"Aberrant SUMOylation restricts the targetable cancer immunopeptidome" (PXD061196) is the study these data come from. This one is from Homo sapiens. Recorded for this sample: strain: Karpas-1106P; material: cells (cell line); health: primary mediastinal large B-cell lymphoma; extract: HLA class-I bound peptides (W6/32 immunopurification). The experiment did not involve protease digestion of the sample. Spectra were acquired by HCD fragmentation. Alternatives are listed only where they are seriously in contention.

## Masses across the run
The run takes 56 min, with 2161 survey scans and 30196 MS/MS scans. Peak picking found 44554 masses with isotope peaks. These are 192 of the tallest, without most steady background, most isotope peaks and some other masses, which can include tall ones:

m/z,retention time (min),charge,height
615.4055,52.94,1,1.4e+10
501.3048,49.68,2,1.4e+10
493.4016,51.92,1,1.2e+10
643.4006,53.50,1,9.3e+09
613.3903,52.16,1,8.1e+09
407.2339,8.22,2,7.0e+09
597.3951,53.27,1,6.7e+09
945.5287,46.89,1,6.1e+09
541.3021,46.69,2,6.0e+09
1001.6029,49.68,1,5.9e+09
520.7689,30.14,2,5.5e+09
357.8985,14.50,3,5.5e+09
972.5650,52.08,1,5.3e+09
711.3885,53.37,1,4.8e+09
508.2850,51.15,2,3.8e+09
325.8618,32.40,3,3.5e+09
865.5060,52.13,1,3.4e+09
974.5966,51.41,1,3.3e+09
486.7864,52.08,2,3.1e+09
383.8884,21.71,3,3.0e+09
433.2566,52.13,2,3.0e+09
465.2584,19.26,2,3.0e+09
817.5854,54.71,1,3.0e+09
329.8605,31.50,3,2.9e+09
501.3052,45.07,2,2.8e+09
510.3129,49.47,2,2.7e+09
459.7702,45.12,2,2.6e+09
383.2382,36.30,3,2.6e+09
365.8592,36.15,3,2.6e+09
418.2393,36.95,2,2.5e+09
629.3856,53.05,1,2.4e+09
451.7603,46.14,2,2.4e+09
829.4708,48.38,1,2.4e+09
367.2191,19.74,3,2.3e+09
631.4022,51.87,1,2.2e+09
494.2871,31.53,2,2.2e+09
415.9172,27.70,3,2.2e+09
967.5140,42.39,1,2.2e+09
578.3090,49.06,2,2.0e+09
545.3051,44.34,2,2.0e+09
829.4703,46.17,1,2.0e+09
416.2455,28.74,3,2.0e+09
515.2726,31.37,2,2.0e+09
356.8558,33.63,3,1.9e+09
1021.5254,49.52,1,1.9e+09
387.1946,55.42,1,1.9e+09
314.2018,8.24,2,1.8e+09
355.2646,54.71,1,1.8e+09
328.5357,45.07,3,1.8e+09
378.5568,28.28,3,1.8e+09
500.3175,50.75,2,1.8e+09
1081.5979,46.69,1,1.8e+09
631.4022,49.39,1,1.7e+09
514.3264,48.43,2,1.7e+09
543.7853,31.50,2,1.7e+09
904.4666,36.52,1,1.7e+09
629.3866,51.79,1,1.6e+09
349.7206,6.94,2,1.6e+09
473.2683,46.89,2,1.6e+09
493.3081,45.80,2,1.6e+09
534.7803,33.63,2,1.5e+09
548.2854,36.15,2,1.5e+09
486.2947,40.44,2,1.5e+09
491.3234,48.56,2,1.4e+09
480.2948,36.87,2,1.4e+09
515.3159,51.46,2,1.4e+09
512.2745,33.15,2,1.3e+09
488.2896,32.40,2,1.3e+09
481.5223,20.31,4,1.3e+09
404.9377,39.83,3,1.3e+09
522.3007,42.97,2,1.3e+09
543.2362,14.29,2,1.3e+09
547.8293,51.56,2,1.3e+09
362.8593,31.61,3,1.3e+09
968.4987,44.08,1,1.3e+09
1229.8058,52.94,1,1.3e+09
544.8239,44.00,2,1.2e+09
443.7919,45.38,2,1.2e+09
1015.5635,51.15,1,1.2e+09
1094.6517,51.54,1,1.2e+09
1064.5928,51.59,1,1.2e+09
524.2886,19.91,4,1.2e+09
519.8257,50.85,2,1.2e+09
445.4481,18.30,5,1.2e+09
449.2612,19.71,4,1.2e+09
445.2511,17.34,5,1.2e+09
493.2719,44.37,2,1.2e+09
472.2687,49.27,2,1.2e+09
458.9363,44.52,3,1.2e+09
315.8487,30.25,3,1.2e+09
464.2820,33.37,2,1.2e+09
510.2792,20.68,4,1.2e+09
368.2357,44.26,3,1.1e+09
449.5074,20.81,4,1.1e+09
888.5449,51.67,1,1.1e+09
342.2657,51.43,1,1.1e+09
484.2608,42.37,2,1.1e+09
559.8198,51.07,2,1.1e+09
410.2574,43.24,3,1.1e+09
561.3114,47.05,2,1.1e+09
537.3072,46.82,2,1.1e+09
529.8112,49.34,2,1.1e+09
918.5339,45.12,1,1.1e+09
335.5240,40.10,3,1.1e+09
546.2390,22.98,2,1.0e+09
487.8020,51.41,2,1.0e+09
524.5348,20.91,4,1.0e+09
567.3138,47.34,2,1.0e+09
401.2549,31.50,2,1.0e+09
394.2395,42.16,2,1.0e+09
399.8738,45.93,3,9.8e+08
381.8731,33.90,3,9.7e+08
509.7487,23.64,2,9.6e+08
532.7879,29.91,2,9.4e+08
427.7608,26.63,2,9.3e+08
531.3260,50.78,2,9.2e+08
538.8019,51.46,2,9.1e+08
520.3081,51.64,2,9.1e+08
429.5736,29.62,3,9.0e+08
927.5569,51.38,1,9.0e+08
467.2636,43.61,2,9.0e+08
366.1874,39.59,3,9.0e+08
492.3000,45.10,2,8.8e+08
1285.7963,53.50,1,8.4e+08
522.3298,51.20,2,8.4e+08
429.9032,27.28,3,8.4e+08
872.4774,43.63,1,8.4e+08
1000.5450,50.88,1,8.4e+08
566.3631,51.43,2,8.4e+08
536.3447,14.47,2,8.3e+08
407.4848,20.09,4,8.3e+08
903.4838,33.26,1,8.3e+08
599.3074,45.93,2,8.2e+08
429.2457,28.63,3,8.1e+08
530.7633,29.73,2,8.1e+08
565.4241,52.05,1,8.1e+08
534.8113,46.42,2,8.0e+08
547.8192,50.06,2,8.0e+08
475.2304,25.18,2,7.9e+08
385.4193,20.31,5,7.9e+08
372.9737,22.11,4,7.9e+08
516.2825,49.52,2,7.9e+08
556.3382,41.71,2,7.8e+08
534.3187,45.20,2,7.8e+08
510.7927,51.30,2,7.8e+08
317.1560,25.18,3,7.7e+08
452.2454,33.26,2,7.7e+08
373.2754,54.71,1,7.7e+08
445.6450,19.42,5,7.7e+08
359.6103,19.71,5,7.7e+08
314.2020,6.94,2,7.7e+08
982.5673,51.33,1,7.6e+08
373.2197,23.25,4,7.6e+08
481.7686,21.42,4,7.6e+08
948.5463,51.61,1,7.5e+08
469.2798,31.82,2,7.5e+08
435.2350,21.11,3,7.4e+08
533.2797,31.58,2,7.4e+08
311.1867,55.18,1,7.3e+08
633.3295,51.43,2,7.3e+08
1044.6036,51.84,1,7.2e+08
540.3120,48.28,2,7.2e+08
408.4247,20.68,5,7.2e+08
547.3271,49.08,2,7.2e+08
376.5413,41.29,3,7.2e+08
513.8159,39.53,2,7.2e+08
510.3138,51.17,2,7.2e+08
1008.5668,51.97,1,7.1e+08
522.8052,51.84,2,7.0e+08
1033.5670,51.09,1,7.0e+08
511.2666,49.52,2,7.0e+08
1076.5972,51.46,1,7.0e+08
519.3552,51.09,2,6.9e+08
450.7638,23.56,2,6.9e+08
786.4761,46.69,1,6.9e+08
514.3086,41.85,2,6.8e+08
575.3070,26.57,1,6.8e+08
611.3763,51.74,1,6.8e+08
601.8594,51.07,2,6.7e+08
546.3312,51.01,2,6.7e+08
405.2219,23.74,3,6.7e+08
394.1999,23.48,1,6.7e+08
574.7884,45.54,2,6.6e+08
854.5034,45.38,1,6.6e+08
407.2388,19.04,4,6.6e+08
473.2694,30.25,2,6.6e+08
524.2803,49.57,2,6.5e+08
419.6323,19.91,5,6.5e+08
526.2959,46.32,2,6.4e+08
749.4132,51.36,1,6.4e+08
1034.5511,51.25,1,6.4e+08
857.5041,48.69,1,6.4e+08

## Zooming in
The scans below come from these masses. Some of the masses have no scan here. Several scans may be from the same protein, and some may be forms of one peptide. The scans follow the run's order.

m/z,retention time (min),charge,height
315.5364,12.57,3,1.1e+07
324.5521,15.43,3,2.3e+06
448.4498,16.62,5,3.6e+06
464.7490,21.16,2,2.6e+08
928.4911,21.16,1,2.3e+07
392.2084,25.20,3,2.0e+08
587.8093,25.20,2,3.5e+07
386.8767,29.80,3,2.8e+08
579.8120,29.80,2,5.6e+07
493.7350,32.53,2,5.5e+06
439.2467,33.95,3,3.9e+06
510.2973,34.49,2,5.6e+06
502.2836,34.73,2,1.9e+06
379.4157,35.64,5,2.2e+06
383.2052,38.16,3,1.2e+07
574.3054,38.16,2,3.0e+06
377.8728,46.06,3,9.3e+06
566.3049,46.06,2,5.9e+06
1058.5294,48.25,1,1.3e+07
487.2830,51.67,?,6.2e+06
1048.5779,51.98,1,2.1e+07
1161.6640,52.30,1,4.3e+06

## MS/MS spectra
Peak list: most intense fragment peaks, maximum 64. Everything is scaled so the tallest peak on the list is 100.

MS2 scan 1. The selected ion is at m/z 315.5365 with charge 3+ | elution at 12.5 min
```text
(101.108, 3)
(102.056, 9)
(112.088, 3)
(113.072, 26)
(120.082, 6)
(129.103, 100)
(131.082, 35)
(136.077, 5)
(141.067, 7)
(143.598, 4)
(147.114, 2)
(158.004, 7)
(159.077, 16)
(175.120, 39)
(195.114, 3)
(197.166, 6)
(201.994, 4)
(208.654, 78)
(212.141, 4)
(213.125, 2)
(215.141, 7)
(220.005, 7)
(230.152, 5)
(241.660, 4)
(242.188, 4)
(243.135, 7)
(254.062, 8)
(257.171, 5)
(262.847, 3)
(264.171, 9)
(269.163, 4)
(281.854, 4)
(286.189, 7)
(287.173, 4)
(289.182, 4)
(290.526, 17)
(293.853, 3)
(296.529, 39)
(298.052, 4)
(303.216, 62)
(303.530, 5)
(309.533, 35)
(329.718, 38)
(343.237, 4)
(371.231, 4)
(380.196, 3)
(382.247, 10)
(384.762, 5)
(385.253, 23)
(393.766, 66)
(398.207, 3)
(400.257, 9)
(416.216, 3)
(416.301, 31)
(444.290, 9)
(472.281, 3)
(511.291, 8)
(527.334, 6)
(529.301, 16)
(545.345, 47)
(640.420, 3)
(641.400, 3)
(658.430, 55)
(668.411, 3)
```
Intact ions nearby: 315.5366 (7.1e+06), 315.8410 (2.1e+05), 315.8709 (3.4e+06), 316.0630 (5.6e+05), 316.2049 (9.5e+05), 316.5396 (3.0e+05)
Fragment matches:
101.11 immonium K
102.06 immonium E
112.09 immonium R-NH3
131.08 a2
141.07 b2-H2O
143.60 y2-NH3^2
159.08 b2
175.12 y1
208.65 y3^2
215.14 internal IE-CO
242.19 internal KI
243.14 internal IE
262.85 y6^3
264.17 y4-H2O^2
269.16 b3-H2O
286.19 y2-NH3
287.17 b3
303.22 y2
309.53 precursor-H2O^3
329.72 y5^2
371.23 internal KIE
382.25 b4-H2O
384.76 y6-H2O^2
385.25 y6-NH3^2
393.77 y6^2
400.26 b4
416.30 y3
511.29 b5-H2O
527.33 y4-H2O
529.30 b5
545.35 y4
640.42 y5-H2O
641.40 y5-NH3
658.43 y5
ID: SAKIELKR
Confidence: 95%
Not ruled out: none found
Source protein: BTB/POZ domain-containing protein 3 (BTBD3, Q9Y2F9)

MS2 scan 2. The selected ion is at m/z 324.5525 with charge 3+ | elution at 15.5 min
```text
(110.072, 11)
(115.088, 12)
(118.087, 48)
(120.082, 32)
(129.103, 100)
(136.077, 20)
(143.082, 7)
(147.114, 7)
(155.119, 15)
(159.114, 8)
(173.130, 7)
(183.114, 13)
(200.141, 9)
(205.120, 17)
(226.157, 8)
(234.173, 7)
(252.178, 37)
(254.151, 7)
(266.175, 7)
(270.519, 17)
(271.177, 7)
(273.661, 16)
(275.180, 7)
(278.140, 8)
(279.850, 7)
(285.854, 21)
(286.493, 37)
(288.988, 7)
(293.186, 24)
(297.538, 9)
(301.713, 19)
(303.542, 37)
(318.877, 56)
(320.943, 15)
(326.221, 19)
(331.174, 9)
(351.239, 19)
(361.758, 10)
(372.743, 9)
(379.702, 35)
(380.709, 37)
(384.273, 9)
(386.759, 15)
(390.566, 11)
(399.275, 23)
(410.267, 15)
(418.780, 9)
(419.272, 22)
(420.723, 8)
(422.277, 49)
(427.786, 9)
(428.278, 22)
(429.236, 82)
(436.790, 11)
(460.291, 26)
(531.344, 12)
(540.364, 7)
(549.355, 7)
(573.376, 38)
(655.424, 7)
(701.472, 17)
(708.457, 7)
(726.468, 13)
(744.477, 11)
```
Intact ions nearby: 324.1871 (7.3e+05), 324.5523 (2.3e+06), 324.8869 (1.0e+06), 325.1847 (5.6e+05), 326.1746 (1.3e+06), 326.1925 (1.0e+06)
Fragment matches:
118.09 y1
183.11 b2-NH3
200.14 b2
205.12 y2
254.15 b3-NH3
271.18 b3
318.88 precursor-NH3^3
326.22 b6-NH3^2
351.24 y6^2
384.27 b7^2
386.76 y7^2
399.28 b4
418.78 b8-H2O^2
419.27 b8-NH3^2
422.28 y8^2
427.79 b8^2
460.29 y4
573.38 y5
701.47 y6
ID: KAAKIRVSV
Confidence: 99%
Not ruled out: none found
Source protein: General transcription factor IIH subunit 2-like protein (GTF2H2C, Q6P1K8) (or a close relative)

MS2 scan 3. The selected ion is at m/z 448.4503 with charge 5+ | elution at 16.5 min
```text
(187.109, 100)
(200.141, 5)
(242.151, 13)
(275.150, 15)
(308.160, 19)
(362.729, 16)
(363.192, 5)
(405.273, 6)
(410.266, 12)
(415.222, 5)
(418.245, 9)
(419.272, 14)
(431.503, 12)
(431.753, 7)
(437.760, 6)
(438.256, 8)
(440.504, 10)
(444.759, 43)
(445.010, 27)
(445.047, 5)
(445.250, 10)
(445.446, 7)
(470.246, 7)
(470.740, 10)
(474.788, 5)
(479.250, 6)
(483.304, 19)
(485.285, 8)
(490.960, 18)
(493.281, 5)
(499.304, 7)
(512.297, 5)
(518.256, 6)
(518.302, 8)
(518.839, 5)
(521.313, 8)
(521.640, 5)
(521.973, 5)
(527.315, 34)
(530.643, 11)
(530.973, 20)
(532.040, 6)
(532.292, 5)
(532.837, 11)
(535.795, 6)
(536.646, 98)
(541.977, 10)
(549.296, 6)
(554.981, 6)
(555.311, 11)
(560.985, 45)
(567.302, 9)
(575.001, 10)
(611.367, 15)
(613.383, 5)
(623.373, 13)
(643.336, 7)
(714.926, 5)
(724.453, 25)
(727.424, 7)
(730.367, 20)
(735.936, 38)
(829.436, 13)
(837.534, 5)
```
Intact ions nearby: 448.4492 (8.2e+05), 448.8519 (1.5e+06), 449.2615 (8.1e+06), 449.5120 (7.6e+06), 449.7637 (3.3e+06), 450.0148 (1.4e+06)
Fragment matches: -
ID: none found

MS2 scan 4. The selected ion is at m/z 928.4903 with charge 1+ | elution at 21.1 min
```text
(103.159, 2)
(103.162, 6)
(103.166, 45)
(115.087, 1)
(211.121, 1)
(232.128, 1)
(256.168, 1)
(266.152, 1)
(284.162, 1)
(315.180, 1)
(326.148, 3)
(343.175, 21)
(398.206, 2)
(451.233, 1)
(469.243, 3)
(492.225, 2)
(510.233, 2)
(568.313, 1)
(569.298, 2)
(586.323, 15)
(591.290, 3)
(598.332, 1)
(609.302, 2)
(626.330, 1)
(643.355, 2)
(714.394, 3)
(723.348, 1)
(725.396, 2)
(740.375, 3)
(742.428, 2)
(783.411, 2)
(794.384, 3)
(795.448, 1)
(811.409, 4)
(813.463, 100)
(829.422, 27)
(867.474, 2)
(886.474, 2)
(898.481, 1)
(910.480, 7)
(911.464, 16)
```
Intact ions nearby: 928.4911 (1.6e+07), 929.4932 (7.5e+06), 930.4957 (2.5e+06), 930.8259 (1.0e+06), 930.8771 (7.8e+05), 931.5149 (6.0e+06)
Fragment matches:
266.15 internal PSV-H2O
284.16 internal PSV
315.18 a3
343.18 b3
398.21 internal PSVN
469.24 internal PSVNA
510.23 b5-NH3
568.31 y6-H2O
569.30 y6-NH3
586.32 y6
598.33 a6
609.30 b6-NH3
626.33 b6
723.35 b7-NH3
725.40 y7-NH3
740.38 b7
742.43 y7
783.41 a8
794.38 b8-NH3
795.45 y8-H2O
811.41 b8
813.46 y8
910.48 precursor-H2O
911.46 precursor-NH3
ID: DARPSVNAV
Confidence: 99%
Not ruled out: none found
Source protein: Myotubularin (MTM1, Q13496) (or a close relative)

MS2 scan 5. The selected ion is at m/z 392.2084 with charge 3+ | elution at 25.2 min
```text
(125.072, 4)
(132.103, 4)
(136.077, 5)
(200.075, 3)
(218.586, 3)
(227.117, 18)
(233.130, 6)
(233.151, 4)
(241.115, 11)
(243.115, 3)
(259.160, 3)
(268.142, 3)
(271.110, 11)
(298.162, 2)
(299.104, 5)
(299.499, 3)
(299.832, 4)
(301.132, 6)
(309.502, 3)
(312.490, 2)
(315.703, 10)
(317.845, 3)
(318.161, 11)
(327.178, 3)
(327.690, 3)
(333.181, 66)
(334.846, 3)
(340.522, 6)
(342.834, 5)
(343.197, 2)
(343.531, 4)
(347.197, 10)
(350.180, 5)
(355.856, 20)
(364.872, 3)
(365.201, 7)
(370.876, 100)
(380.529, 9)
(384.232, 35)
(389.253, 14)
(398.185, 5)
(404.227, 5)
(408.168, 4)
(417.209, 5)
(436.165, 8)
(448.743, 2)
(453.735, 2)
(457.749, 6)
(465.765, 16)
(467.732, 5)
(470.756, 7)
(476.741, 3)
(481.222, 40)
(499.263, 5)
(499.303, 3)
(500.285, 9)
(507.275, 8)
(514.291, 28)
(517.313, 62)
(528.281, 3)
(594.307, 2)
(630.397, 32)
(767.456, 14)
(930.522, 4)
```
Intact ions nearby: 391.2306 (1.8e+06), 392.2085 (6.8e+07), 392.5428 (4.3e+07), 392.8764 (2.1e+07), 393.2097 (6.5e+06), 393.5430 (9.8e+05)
Fragment matches:
132.10 y1
136.08 immonium Y
233.15 y2
259.16 y4^2
315.70 y5^2
343.20 y8^3
370.88 precursor-CH4SO^3
384.23 y6^2
389.25 y3
398.19 internal PYH
465.77 y7^2
481.22 b4-CH4SO
499.30 y4-H2O
500.29 y4-NH3
514.29 y8^2
517.31 y4
594.31 b5-CH4SO
630.40 y5
767.46 y6
930.52 y7
ID: M[Oxidation]PYHIQRTI
Confidence: 99%
Not ruled out: none found
Source protein: Cysteinyl leukotriene receptor 1 (CYSLTR1, Q9Y271)

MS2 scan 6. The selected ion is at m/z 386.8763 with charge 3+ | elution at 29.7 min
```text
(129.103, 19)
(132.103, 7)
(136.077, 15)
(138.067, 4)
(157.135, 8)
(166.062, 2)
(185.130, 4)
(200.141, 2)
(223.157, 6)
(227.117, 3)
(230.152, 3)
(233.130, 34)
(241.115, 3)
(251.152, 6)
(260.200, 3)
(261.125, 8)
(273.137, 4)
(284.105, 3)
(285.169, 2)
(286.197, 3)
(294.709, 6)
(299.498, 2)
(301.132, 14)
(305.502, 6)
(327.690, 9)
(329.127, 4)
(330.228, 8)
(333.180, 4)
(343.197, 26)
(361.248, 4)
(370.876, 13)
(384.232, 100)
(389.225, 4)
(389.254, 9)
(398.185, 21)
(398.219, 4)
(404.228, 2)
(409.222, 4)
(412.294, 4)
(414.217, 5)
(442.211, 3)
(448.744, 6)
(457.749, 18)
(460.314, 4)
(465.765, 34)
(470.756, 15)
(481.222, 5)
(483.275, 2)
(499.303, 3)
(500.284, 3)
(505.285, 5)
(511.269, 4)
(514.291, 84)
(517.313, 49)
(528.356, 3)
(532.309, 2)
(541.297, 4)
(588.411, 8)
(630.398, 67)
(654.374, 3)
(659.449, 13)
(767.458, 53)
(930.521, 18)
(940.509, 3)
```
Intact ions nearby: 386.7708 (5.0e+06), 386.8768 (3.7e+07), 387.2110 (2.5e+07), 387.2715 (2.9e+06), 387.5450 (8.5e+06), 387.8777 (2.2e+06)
Relative to scan 5, the neutral mass is about 16.00 Da lighter. The peaks in common include scan 5's y4, y5, y6, y6^2, y7, y7^2, y8^2 and y8^3.
Fragment matches:
132.10 y1
136.08 immonium Y
223.16 internal HI-CO
233.13 internal PY-CO
251.15 internal HI
261.13 internal PY
273.14 internal YH-CO
285.17 internal QR
301.13 internal YH
343.20 y8^3
384.23 y6^2
389.25 y3
398.19 internal PYH
414.22 internal YHI
465.77 y7^2
499.30 y4-H2O
500.28 y4-NH3
505.29 y8-H2O^2
511.27 internal PYHI
514.29 y8^2
517.31 y4
630.40 y5
767.46 y6
930.52 y7
ID: MPYHIQRTI
Confidence: 99%
Not ruled out: none found
Source protein: Cysteinyl leukotriene receptor 1 (CYSLTR1, Q9Y271)

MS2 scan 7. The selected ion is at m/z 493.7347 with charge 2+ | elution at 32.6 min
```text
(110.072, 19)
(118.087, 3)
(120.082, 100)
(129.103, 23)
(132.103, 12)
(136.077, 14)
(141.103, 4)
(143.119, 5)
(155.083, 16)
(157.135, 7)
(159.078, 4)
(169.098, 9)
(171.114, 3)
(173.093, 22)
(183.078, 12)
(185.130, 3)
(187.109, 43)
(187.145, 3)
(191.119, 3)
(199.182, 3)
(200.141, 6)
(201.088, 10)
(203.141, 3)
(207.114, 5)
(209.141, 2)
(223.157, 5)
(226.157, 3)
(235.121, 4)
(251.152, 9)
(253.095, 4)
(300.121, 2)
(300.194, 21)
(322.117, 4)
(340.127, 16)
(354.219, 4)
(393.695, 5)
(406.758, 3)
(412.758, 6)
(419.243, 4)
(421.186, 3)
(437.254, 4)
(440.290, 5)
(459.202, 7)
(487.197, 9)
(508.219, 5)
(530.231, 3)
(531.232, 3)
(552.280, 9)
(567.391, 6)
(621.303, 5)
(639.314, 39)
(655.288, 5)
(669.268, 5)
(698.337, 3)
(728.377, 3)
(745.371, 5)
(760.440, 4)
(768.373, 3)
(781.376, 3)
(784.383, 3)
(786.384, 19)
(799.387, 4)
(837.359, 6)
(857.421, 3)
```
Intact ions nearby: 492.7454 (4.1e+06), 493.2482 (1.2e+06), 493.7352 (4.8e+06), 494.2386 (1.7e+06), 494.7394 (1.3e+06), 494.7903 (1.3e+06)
Fragment matches:
110.07 immonium H
120.08 immonium F
132.10 y1
141.10 internal PA-CO
169.10 internal PA
173.09 a2
183.08 b2-H2O
185.13 y2-H2O
201.09 b2
203.14 y2
235.12 internal HP
253.10 internal DH
300.19 y3
322.12 internal SDH-H2O
340.13 internal SDH
393.70 y7^2
419.24 y4-H2O
421.19 internal DHPA
437.25 y4
487.20 internal FSDH
552.28 y5
621.30 y6-H2O
639.31 y6
669.27 b6-H2O
768.37 y7-H2O
786.38 y7
837.36 b8-H2O
857.42 y8
ID: EAFSDHPAI
Confidence: 99%
Not ruled out: none found
Source protein: CLOCK-interacting pacemaker (CIPC, Q9C0C6)

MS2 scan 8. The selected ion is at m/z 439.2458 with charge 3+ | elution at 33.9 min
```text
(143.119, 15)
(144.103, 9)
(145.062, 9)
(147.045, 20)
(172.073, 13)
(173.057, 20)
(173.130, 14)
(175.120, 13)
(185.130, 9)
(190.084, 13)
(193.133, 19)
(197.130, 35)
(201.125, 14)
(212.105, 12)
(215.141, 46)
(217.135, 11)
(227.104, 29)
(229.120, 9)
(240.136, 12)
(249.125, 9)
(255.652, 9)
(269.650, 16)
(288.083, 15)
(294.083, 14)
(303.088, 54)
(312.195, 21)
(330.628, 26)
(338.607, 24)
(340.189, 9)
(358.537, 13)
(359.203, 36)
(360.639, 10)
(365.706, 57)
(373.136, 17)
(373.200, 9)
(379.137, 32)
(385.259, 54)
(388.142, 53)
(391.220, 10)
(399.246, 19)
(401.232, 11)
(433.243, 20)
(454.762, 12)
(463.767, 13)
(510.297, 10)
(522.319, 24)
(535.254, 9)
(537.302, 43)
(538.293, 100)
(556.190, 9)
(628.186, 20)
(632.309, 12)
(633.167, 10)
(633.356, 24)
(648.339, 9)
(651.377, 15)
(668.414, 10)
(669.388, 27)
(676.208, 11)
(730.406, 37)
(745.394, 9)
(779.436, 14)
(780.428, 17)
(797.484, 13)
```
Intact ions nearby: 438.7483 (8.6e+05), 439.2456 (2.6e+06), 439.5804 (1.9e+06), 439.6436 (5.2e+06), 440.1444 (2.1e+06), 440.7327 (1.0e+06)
Fragment matches:
175.12 y1
193.13 y3^2
215.14 a2
358.54 y8^3
385.26 y3
399.25 y6^2
433.24 precursor-H2O^3
454.76 y7-H2O^2
463.77 y7^2
522.32 y4
537.30 y8^2
669.39 y5
797.48 y6
ID: EIFEKFHPIR
Confidence: 99%
Not ruled out: none found
Source protein: NADH dehydrogenase [ubiquinone] 1 subunit C2 (NDUFC2, O95298)

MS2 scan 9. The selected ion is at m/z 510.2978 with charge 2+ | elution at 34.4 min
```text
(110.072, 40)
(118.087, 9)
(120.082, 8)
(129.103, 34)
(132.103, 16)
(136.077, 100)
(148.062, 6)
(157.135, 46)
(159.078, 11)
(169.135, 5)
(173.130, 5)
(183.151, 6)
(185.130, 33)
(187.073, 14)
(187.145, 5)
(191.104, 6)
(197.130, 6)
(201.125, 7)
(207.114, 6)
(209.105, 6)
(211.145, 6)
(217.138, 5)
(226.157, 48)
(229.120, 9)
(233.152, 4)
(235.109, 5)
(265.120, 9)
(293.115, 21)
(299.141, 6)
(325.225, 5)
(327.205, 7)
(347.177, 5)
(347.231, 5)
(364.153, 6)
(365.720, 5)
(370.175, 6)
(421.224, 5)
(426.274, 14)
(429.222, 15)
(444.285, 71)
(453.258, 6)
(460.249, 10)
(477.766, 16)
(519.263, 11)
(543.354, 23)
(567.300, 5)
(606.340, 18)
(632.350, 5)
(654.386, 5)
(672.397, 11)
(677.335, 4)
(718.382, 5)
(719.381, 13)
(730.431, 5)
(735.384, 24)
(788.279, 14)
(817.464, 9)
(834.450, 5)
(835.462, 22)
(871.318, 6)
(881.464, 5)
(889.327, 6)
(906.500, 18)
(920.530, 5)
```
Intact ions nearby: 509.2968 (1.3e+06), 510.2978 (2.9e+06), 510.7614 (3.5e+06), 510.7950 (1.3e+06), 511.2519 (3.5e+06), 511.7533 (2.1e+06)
Fragment matches:
118.09 y1
136.08 immonium Y
157.14 a2
169.14 internal VP-CO
185.13 b2
197.13 internal VP
201.13 y2-H2O
207.11 internal AY-CO
226.16 internal PK
229.12 internal EV
235.11 internal AY
265.12 internal YE-CO
293.12 internal YE
325.23 internal VPK
327.21 internal PKT
347.23 y3
364.15 internal AYE
426.27 y4-H2O
444.29 y4
543.35 y5
654.39 y6-H2O
672.40 y6
835.46 y7
906.50 y8
ID: IAYEVPKTV
Confidence: 99%
Not ruled out: none found
Source protein: Ectonucleoside triphosphate diphosphohydrolase 4 (ENTPD4, Q9Y227)

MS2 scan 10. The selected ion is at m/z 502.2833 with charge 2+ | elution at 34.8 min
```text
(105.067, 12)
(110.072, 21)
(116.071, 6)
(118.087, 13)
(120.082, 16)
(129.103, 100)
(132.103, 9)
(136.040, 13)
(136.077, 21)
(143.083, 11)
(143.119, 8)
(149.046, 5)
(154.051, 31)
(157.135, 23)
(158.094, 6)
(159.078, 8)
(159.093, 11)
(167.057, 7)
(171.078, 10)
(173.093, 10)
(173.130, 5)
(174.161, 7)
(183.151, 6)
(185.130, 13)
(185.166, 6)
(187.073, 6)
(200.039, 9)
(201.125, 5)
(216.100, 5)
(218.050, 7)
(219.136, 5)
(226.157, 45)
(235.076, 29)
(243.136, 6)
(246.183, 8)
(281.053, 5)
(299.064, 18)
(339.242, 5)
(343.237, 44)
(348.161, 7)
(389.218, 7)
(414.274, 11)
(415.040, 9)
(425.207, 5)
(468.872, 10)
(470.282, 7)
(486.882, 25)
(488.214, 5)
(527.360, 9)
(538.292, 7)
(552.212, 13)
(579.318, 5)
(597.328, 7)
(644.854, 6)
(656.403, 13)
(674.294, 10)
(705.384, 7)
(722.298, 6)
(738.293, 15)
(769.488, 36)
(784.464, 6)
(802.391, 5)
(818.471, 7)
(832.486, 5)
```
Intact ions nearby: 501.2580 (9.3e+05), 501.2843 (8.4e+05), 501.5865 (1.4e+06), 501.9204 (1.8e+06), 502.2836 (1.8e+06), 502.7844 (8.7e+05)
Fragment matches:
118.09 y1
171.08 b2-CH4SO
235.08 b2
246.18 y2
343.24 y3
348.16 b3
414.27 y4
470.28 precursor-CH4SO^2
527.36 y5
597.33 b6-CH4SO
656.40 y6
769.49 y7
ID: SM[Oxidation]LELAPKV
Confidence: 99%
Not ruled out: none found
Source protein: Cingulin (CGN, Q9P2M7)

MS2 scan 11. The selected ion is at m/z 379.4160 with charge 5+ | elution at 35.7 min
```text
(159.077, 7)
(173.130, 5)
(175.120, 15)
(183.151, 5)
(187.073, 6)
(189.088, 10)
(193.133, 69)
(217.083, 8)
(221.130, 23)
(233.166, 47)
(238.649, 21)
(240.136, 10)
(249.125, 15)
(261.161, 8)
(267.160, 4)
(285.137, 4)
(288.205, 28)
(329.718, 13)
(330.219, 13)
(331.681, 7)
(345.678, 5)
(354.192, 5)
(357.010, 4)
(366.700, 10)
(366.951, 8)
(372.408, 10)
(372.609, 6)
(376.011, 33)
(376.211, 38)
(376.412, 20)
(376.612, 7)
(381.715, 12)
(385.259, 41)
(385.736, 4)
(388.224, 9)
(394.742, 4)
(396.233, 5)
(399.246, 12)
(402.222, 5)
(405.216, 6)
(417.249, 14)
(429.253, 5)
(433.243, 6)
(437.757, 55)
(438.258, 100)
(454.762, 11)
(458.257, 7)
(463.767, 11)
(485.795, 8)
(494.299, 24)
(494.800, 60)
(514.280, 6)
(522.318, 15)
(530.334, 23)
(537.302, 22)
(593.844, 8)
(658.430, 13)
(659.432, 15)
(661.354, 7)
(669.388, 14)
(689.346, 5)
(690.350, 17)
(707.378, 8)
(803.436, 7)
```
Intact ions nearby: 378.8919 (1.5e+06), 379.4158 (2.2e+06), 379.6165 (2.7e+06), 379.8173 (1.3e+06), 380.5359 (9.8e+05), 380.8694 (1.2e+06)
Relative to scan 8, the neutral mass is about 577.33 Da heavier. Recurring here: that scan's y1, y3, y3^2, y4, y5, y6^2, y7^2 and y8^2.
Fragment matches:
175.12 y1
193.13 y3^2
261.16 b4^2
288.21 y2
345.68 b6-NH3^2
354.19 b6^2
376.01 precursor-NH3^5
376.21 precursor-NH3^5 iso1
376.41 precursor-NH3^5 iso2
376.61 precursor-NH3^5 iso3
385.26 y3
396.23 y9^3
399.25 y6^2
402.22 b7-NH3^2
405.22 internal FEK
454.76 y7-H2O^2
458.26 y11^3
463.77 y7^2
522.32 y4
537.30 y8^2
593.84 y9^2
669.39 y5
690.35 b6-NH3
707.38 b6
803.44 b13^2
ID: KKTYGEIFEKFHPIR
Confidence: 99%
Not ruled out: none found
Source protein: NADH dehydrogenase [ubiquinone] 1 subunit C2 (NDUFC2, O95298)

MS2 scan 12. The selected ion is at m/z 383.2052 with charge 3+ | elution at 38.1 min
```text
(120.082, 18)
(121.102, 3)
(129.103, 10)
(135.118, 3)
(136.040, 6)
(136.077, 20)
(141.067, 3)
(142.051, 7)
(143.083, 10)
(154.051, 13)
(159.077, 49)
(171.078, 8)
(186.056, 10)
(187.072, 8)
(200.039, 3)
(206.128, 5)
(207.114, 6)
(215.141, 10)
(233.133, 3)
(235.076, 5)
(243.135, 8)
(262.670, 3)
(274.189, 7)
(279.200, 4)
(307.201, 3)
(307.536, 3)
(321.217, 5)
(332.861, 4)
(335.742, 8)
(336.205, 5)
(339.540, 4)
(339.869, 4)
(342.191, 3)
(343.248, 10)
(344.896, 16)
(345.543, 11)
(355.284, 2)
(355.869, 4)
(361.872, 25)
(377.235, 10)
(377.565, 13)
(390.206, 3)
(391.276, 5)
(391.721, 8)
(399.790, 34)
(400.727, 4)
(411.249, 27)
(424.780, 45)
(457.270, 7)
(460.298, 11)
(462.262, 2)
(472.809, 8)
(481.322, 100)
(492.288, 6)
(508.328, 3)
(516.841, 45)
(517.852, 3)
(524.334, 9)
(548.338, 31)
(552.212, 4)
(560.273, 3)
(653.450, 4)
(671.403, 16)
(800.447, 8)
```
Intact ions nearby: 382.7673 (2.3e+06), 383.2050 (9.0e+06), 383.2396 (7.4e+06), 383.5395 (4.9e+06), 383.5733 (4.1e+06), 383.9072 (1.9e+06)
Fragment matches:
120.08 immonium F
171.08 b2-CH4SO
206.13 y3^2
235.08 b2
262.67 y4^2
274.19 y2
336.21 y5^2
361.87 precursor-CH4SO^3
391.72 y6-H2O^2
400.73 y6^2
411.25 y3
457.27 y7^2
524.33 y4
560.27 b5-CH4SO
671.40 y5
800.45 y6
ID: SM[Oxidation]LEFLHRV
Confidence: 99%
Not ruled out: none found
Source protein: Acid-sensing ion channel 2 (ASIC2, Q16515)

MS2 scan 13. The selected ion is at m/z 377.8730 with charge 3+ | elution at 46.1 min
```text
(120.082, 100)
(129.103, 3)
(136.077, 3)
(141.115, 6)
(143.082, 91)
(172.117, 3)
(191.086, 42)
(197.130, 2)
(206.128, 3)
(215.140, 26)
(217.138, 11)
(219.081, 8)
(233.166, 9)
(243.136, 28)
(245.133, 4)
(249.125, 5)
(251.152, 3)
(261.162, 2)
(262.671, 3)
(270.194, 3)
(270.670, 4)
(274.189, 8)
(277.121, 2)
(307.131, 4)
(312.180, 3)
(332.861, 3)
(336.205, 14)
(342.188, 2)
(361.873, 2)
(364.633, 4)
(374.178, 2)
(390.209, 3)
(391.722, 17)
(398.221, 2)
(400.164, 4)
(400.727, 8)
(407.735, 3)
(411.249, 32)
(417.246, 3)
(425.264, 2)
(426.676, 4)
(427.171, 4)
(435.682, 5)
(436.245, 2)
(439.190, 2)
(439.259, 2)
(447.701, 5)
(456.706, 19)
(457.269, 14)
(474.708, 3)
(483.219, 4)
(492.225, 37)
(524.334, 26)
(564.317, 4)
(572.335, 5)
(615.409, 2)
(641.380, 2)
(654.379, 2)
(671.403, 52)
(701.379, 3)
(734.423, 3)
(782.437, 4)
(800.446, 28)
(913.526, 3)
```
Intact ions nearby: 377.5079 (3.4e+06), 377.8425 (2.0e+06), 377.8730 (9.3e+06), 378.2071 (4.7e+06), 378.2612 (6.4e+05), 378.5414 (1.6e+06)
Against scan 12, the neutral mass is about 16.00 Da lighter. Recurring here: scan 12's y3^2, y4, y4^2, y5, y5^2, y6, y6^2 and y7^2. Shifted by that mass: scan 12's b2 to 219.08.
Fragment matches:
120.08 immonium F
191.09 a2
206.13 y3^2
215.14 internal LE-CO
217.14 internal ML-CO
219.08 b2
233.17 internal FL-CO
243.14 internal LE
245.13 internal ML
249.13 internal EF-CO
251.15 internal LH
261.16 internal FL
262.67 y4^2
274.19 y2
277.12 internal EF
336.21 y5^2
374.18 internal MLE
391.72 y6-H2O^2
398.22 internal FLH
400.73 y6^2
411.25 y3
457.27 y7^2
524.33 y4
654.38 y5-NH3
671.40 y5
782.44 y6-H2O
800.45 y6
913.53 y7
ID: SMLEFLHRV
Confidence: 99%
Not ruled out: none found
Source protein: Acid-sensing ion channel 2 (ASIC2, Q16515)

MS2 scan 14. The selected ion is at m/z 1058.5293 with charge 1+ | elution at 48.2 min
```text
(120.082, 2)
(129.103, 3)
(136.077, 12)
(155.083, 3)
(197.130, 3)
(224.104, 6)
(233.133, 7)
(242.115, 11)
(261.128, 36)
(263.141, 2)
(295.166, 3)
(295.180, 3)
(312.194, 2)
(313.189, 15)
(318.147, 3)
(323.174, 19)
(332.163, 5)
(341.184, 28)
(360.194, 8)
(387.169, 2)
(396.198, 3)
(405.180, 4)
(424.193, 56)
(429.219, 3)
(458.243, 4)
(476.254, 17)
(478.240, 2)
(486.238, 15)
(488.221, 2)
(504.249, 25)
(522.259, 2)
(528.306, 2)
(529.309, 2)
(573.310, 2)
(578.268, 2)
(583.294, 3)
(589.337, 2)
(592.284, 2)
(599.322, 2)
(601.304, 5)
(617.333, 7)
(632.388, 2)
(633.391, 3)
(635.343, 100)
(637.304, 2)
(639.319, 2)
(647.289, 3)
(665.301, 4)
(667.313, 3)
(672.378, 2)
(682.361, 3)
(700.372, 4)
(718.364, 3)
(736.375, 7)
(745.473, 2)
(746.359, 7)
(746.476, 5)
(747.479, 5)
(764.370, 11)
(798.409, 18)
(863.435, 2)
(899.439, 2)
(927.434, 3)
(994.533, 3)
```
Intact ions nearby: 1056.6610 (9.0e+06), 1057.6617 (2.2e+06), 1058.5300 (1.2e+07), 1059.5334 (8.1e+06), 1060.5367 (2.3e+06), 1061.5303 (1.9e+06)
Fragment matches:
136.08 immonium Y
155.08 internal PG
197.13 b2-CH4SO
224.10 internal PGS-H2O
233.13 a2
242.12 internal PGS
261.13 b2
263.14 internal VY
295.17 y2
318.15 internal YPG
341.18 internal PGSV
360.19 b3-CH4SO
396.20 a3
405.18 internal YPGS
424.19 b3
504.25 internal PGSVY
578.27 b5
601.30 b6-CH4SO
617.33 y6-H2O
635.34 y6
637.30 a6
647.29 b6-H2O
665.30 b6
700.37 b7-CH4SO
736.38 a7
746.36 b7-H2O
764.37 b7
798.41 y7
863.44 b8-CH4SO
899.44 a8
927.43 b8
994.53 precursor-CH4SO
ID: M[Oxidation]LYPGSVYL
Confidence: 99%
Not ruled out: none found
Source protein: Phosphatidylserine lipase ABHD16A (ABHD16A, O95870)

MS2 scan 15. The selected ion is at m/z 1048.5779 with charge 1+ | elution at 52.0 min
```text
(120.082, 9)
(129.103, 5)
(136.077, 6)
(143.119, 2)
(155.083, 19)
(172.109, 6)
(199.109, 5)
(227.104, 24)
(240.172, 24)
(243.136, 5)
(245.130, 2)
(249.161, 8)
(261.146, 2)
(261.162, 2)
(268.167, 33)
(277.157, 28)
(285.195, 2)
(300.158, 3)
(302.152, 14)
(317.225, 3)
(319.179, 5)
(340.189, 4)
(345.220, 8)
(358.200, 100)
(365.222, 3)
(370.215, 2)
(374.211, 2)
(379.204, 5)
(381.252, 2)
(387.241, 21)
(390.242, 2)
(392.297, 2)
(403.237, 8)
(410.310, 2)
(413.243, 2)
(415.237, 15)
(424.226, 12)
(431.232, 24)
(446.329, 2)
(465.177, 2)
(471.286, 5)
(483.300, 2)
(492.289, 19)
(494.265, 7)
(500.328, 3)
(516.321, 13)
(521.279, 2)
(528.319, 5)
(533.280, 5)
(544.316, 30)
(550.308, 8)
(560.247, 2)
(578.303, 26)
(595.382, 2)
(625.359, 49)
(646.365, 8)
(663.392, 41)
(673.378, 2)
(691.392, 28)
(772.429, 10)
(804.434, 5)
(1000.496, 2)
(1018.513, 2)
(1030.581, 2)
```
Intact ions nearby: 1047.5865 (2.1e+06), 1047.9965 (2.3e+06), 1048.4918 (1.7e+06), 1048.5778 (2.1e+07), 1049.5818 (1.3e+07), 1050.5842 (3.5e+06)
Fragment matches:
120.08 immonium F
136.08 immonium Y
155.08 internal PG
199.11 internal PE-CO
227.10 internal PE
243.14 y2-H2O
245.13 internal FP
249.16 a2
261.15 y2
261.16 internal LF
268.17 internal PGI
277.16 b2
302.15 internal FPG
340.19 y3-H2O
358.20 y3
365.22 internal PGIP
415.24 internal LFPG
424.23 b3
471.29 y4
494.27 internal PGIPE
521.28 b4
550.31 a5
578.30 b5
625.36 y6
663.39 a6
673.38 b6-H2O
691.39 b6
772.43 y7
ID: YLFPGIPEL
Confidence: 99%
Not ruled out: none found
Source protein: FAD synthase (FLAD1, Q8NFF5)

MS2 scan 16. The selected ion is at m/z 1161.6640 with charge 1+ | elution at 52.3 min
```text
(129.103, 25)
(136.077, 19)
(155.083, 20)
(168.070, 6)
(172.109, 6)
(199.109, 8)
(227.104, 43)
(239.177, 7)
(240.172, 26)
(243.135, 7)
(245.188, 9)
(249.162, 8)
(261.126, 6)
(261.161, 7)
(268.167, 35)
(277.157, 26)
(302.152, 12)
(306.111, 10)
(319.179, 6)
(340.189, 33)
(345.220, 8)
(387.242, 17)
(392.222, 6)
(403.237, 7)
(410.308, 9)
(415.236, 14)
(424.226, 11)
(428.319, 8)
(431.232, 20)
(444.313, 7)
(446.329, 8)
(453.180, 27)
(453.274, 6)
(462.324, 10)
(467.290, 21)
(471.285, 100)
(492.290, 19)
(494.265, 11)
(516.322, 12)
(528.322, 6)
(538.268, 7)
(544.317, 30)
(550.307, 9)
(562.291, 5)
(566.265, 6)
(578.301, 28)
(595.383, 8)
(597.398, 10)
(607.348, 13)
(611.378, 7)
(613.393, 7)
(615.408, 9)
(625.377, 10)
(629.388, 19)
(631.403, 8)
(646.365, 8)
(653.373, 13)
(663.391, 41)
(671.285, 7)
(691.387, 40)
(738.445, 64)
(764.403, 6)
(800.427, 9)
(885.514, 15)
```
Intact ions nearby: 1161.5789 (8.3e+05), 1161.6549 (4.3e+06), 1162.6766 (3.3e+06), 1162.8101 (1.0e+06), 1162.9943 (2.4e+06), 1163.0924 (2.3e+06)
Compared with scan 15, the neutral mass is about 113.09 Da heavier. Shared peaks include scan 15's b2, b3, b5 and b6. Moved by the same mass: scan 15's y3 to 471.29 (y4 here), y6 to 738.45 (y7 here), y7 to 885.51 (y8 here).
Fragment matches:
136.08 immonium Y
245.19 y2
249.16 a2
268.17 internal PGI
277.16 b2
302.15 internal FPG
340.19 internal IPE
415.24 internal LFPG
424.23 b3
453.27 y4-H2O
471.29 y4
494.27 internal PGIPE
550.31 a5
578.30 b5
607.35 internal PGIPEL
663.39 a6
691.39 b6
738.45 y7
885.51 y8
ID: YLFPGIPELL
Confidence: 99%
Not ruled out: none found
Source protein: FAD synthase (FLAD1, Q8NFF5)

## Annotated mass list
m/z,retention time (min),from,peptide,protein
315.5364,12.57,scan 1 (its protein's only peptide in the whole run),SAKIELKR,BTBD3 (rests on one peptide)
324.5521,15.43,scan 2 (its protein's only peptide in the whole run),KAAKIRVSV,GTF2H2C (or a close relative) (rests on one peptide)
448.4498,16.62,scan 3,unknown,-
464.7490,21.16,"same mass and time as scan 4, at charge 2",DARPSVNAV,MTM1 (or a close relative)
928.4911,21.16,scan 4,DARPSVNAV,MTM1 (or a close relative)
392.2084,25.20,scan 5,M[Oxidation]PYHIQRTI,CYSLTR1
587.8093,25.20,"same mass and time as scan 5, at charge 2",M[Oxidation]PYHIQRTI,CYSLTR1
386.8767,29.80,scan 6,MPYHIQRTI,CYSLTR1
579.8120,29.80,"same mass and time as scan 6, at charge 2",MPYHIQRTI,CYSLTR1
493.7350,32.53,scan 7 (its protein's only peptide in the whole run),EAFSDHPAI,CIPC (rests on one peptide)
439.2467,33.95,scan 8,EIFEKFHPIR,NDUFC2
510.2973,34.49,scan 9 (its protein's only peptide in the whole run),IAYEVPKTV,ENTPD4 (rests on one peptide)
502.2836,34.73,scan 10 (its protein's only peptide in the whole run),SM[Oxidation]LELAPKV,CGN (rests on one peptide)
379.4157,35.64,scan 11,KKTYGEIFEKFHPIR,NDUFC2
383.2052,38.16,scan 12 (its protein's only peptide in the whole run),SM[Oxidation]LEFLHRV,ASIC2 (rests on one peptide)
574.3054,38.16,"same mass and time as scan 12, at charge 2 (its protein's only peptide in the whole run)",SM[Oxidation]LEFLHRV,ASIC2 (rests on one peptide)
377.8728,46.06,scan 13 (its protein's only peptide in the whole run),SMLEFLHRV,ASIC2 (rests on one peptide)
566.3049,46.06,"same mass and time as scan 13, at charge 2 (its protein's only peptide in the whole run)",SMLEFLHRV,ASIC2 (rests on one peptide)
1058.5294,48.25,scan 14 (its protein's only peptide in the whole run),M[Oxidation]LYPGSVYL,ABHD16A (rests on one peptide)
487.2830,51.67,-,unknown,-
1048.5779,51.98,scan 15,YLFPGIPEL,FLAD1
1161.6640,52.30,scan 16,YLFPGIPELL,FLAD1

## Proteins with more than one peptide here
- Scans 8 and 11: 2 peptides of NADH dehydrogenase [ubiquinone] 1 subunit C2 (NDUFC2, O95298). These scans cover residues 105-119 of its 119 residues.
- Scans 15 and 16: 2 peptides of FAD synthase (FLAD1, Q8NFF5). These scans cover residues 252-261 of its 587 residues.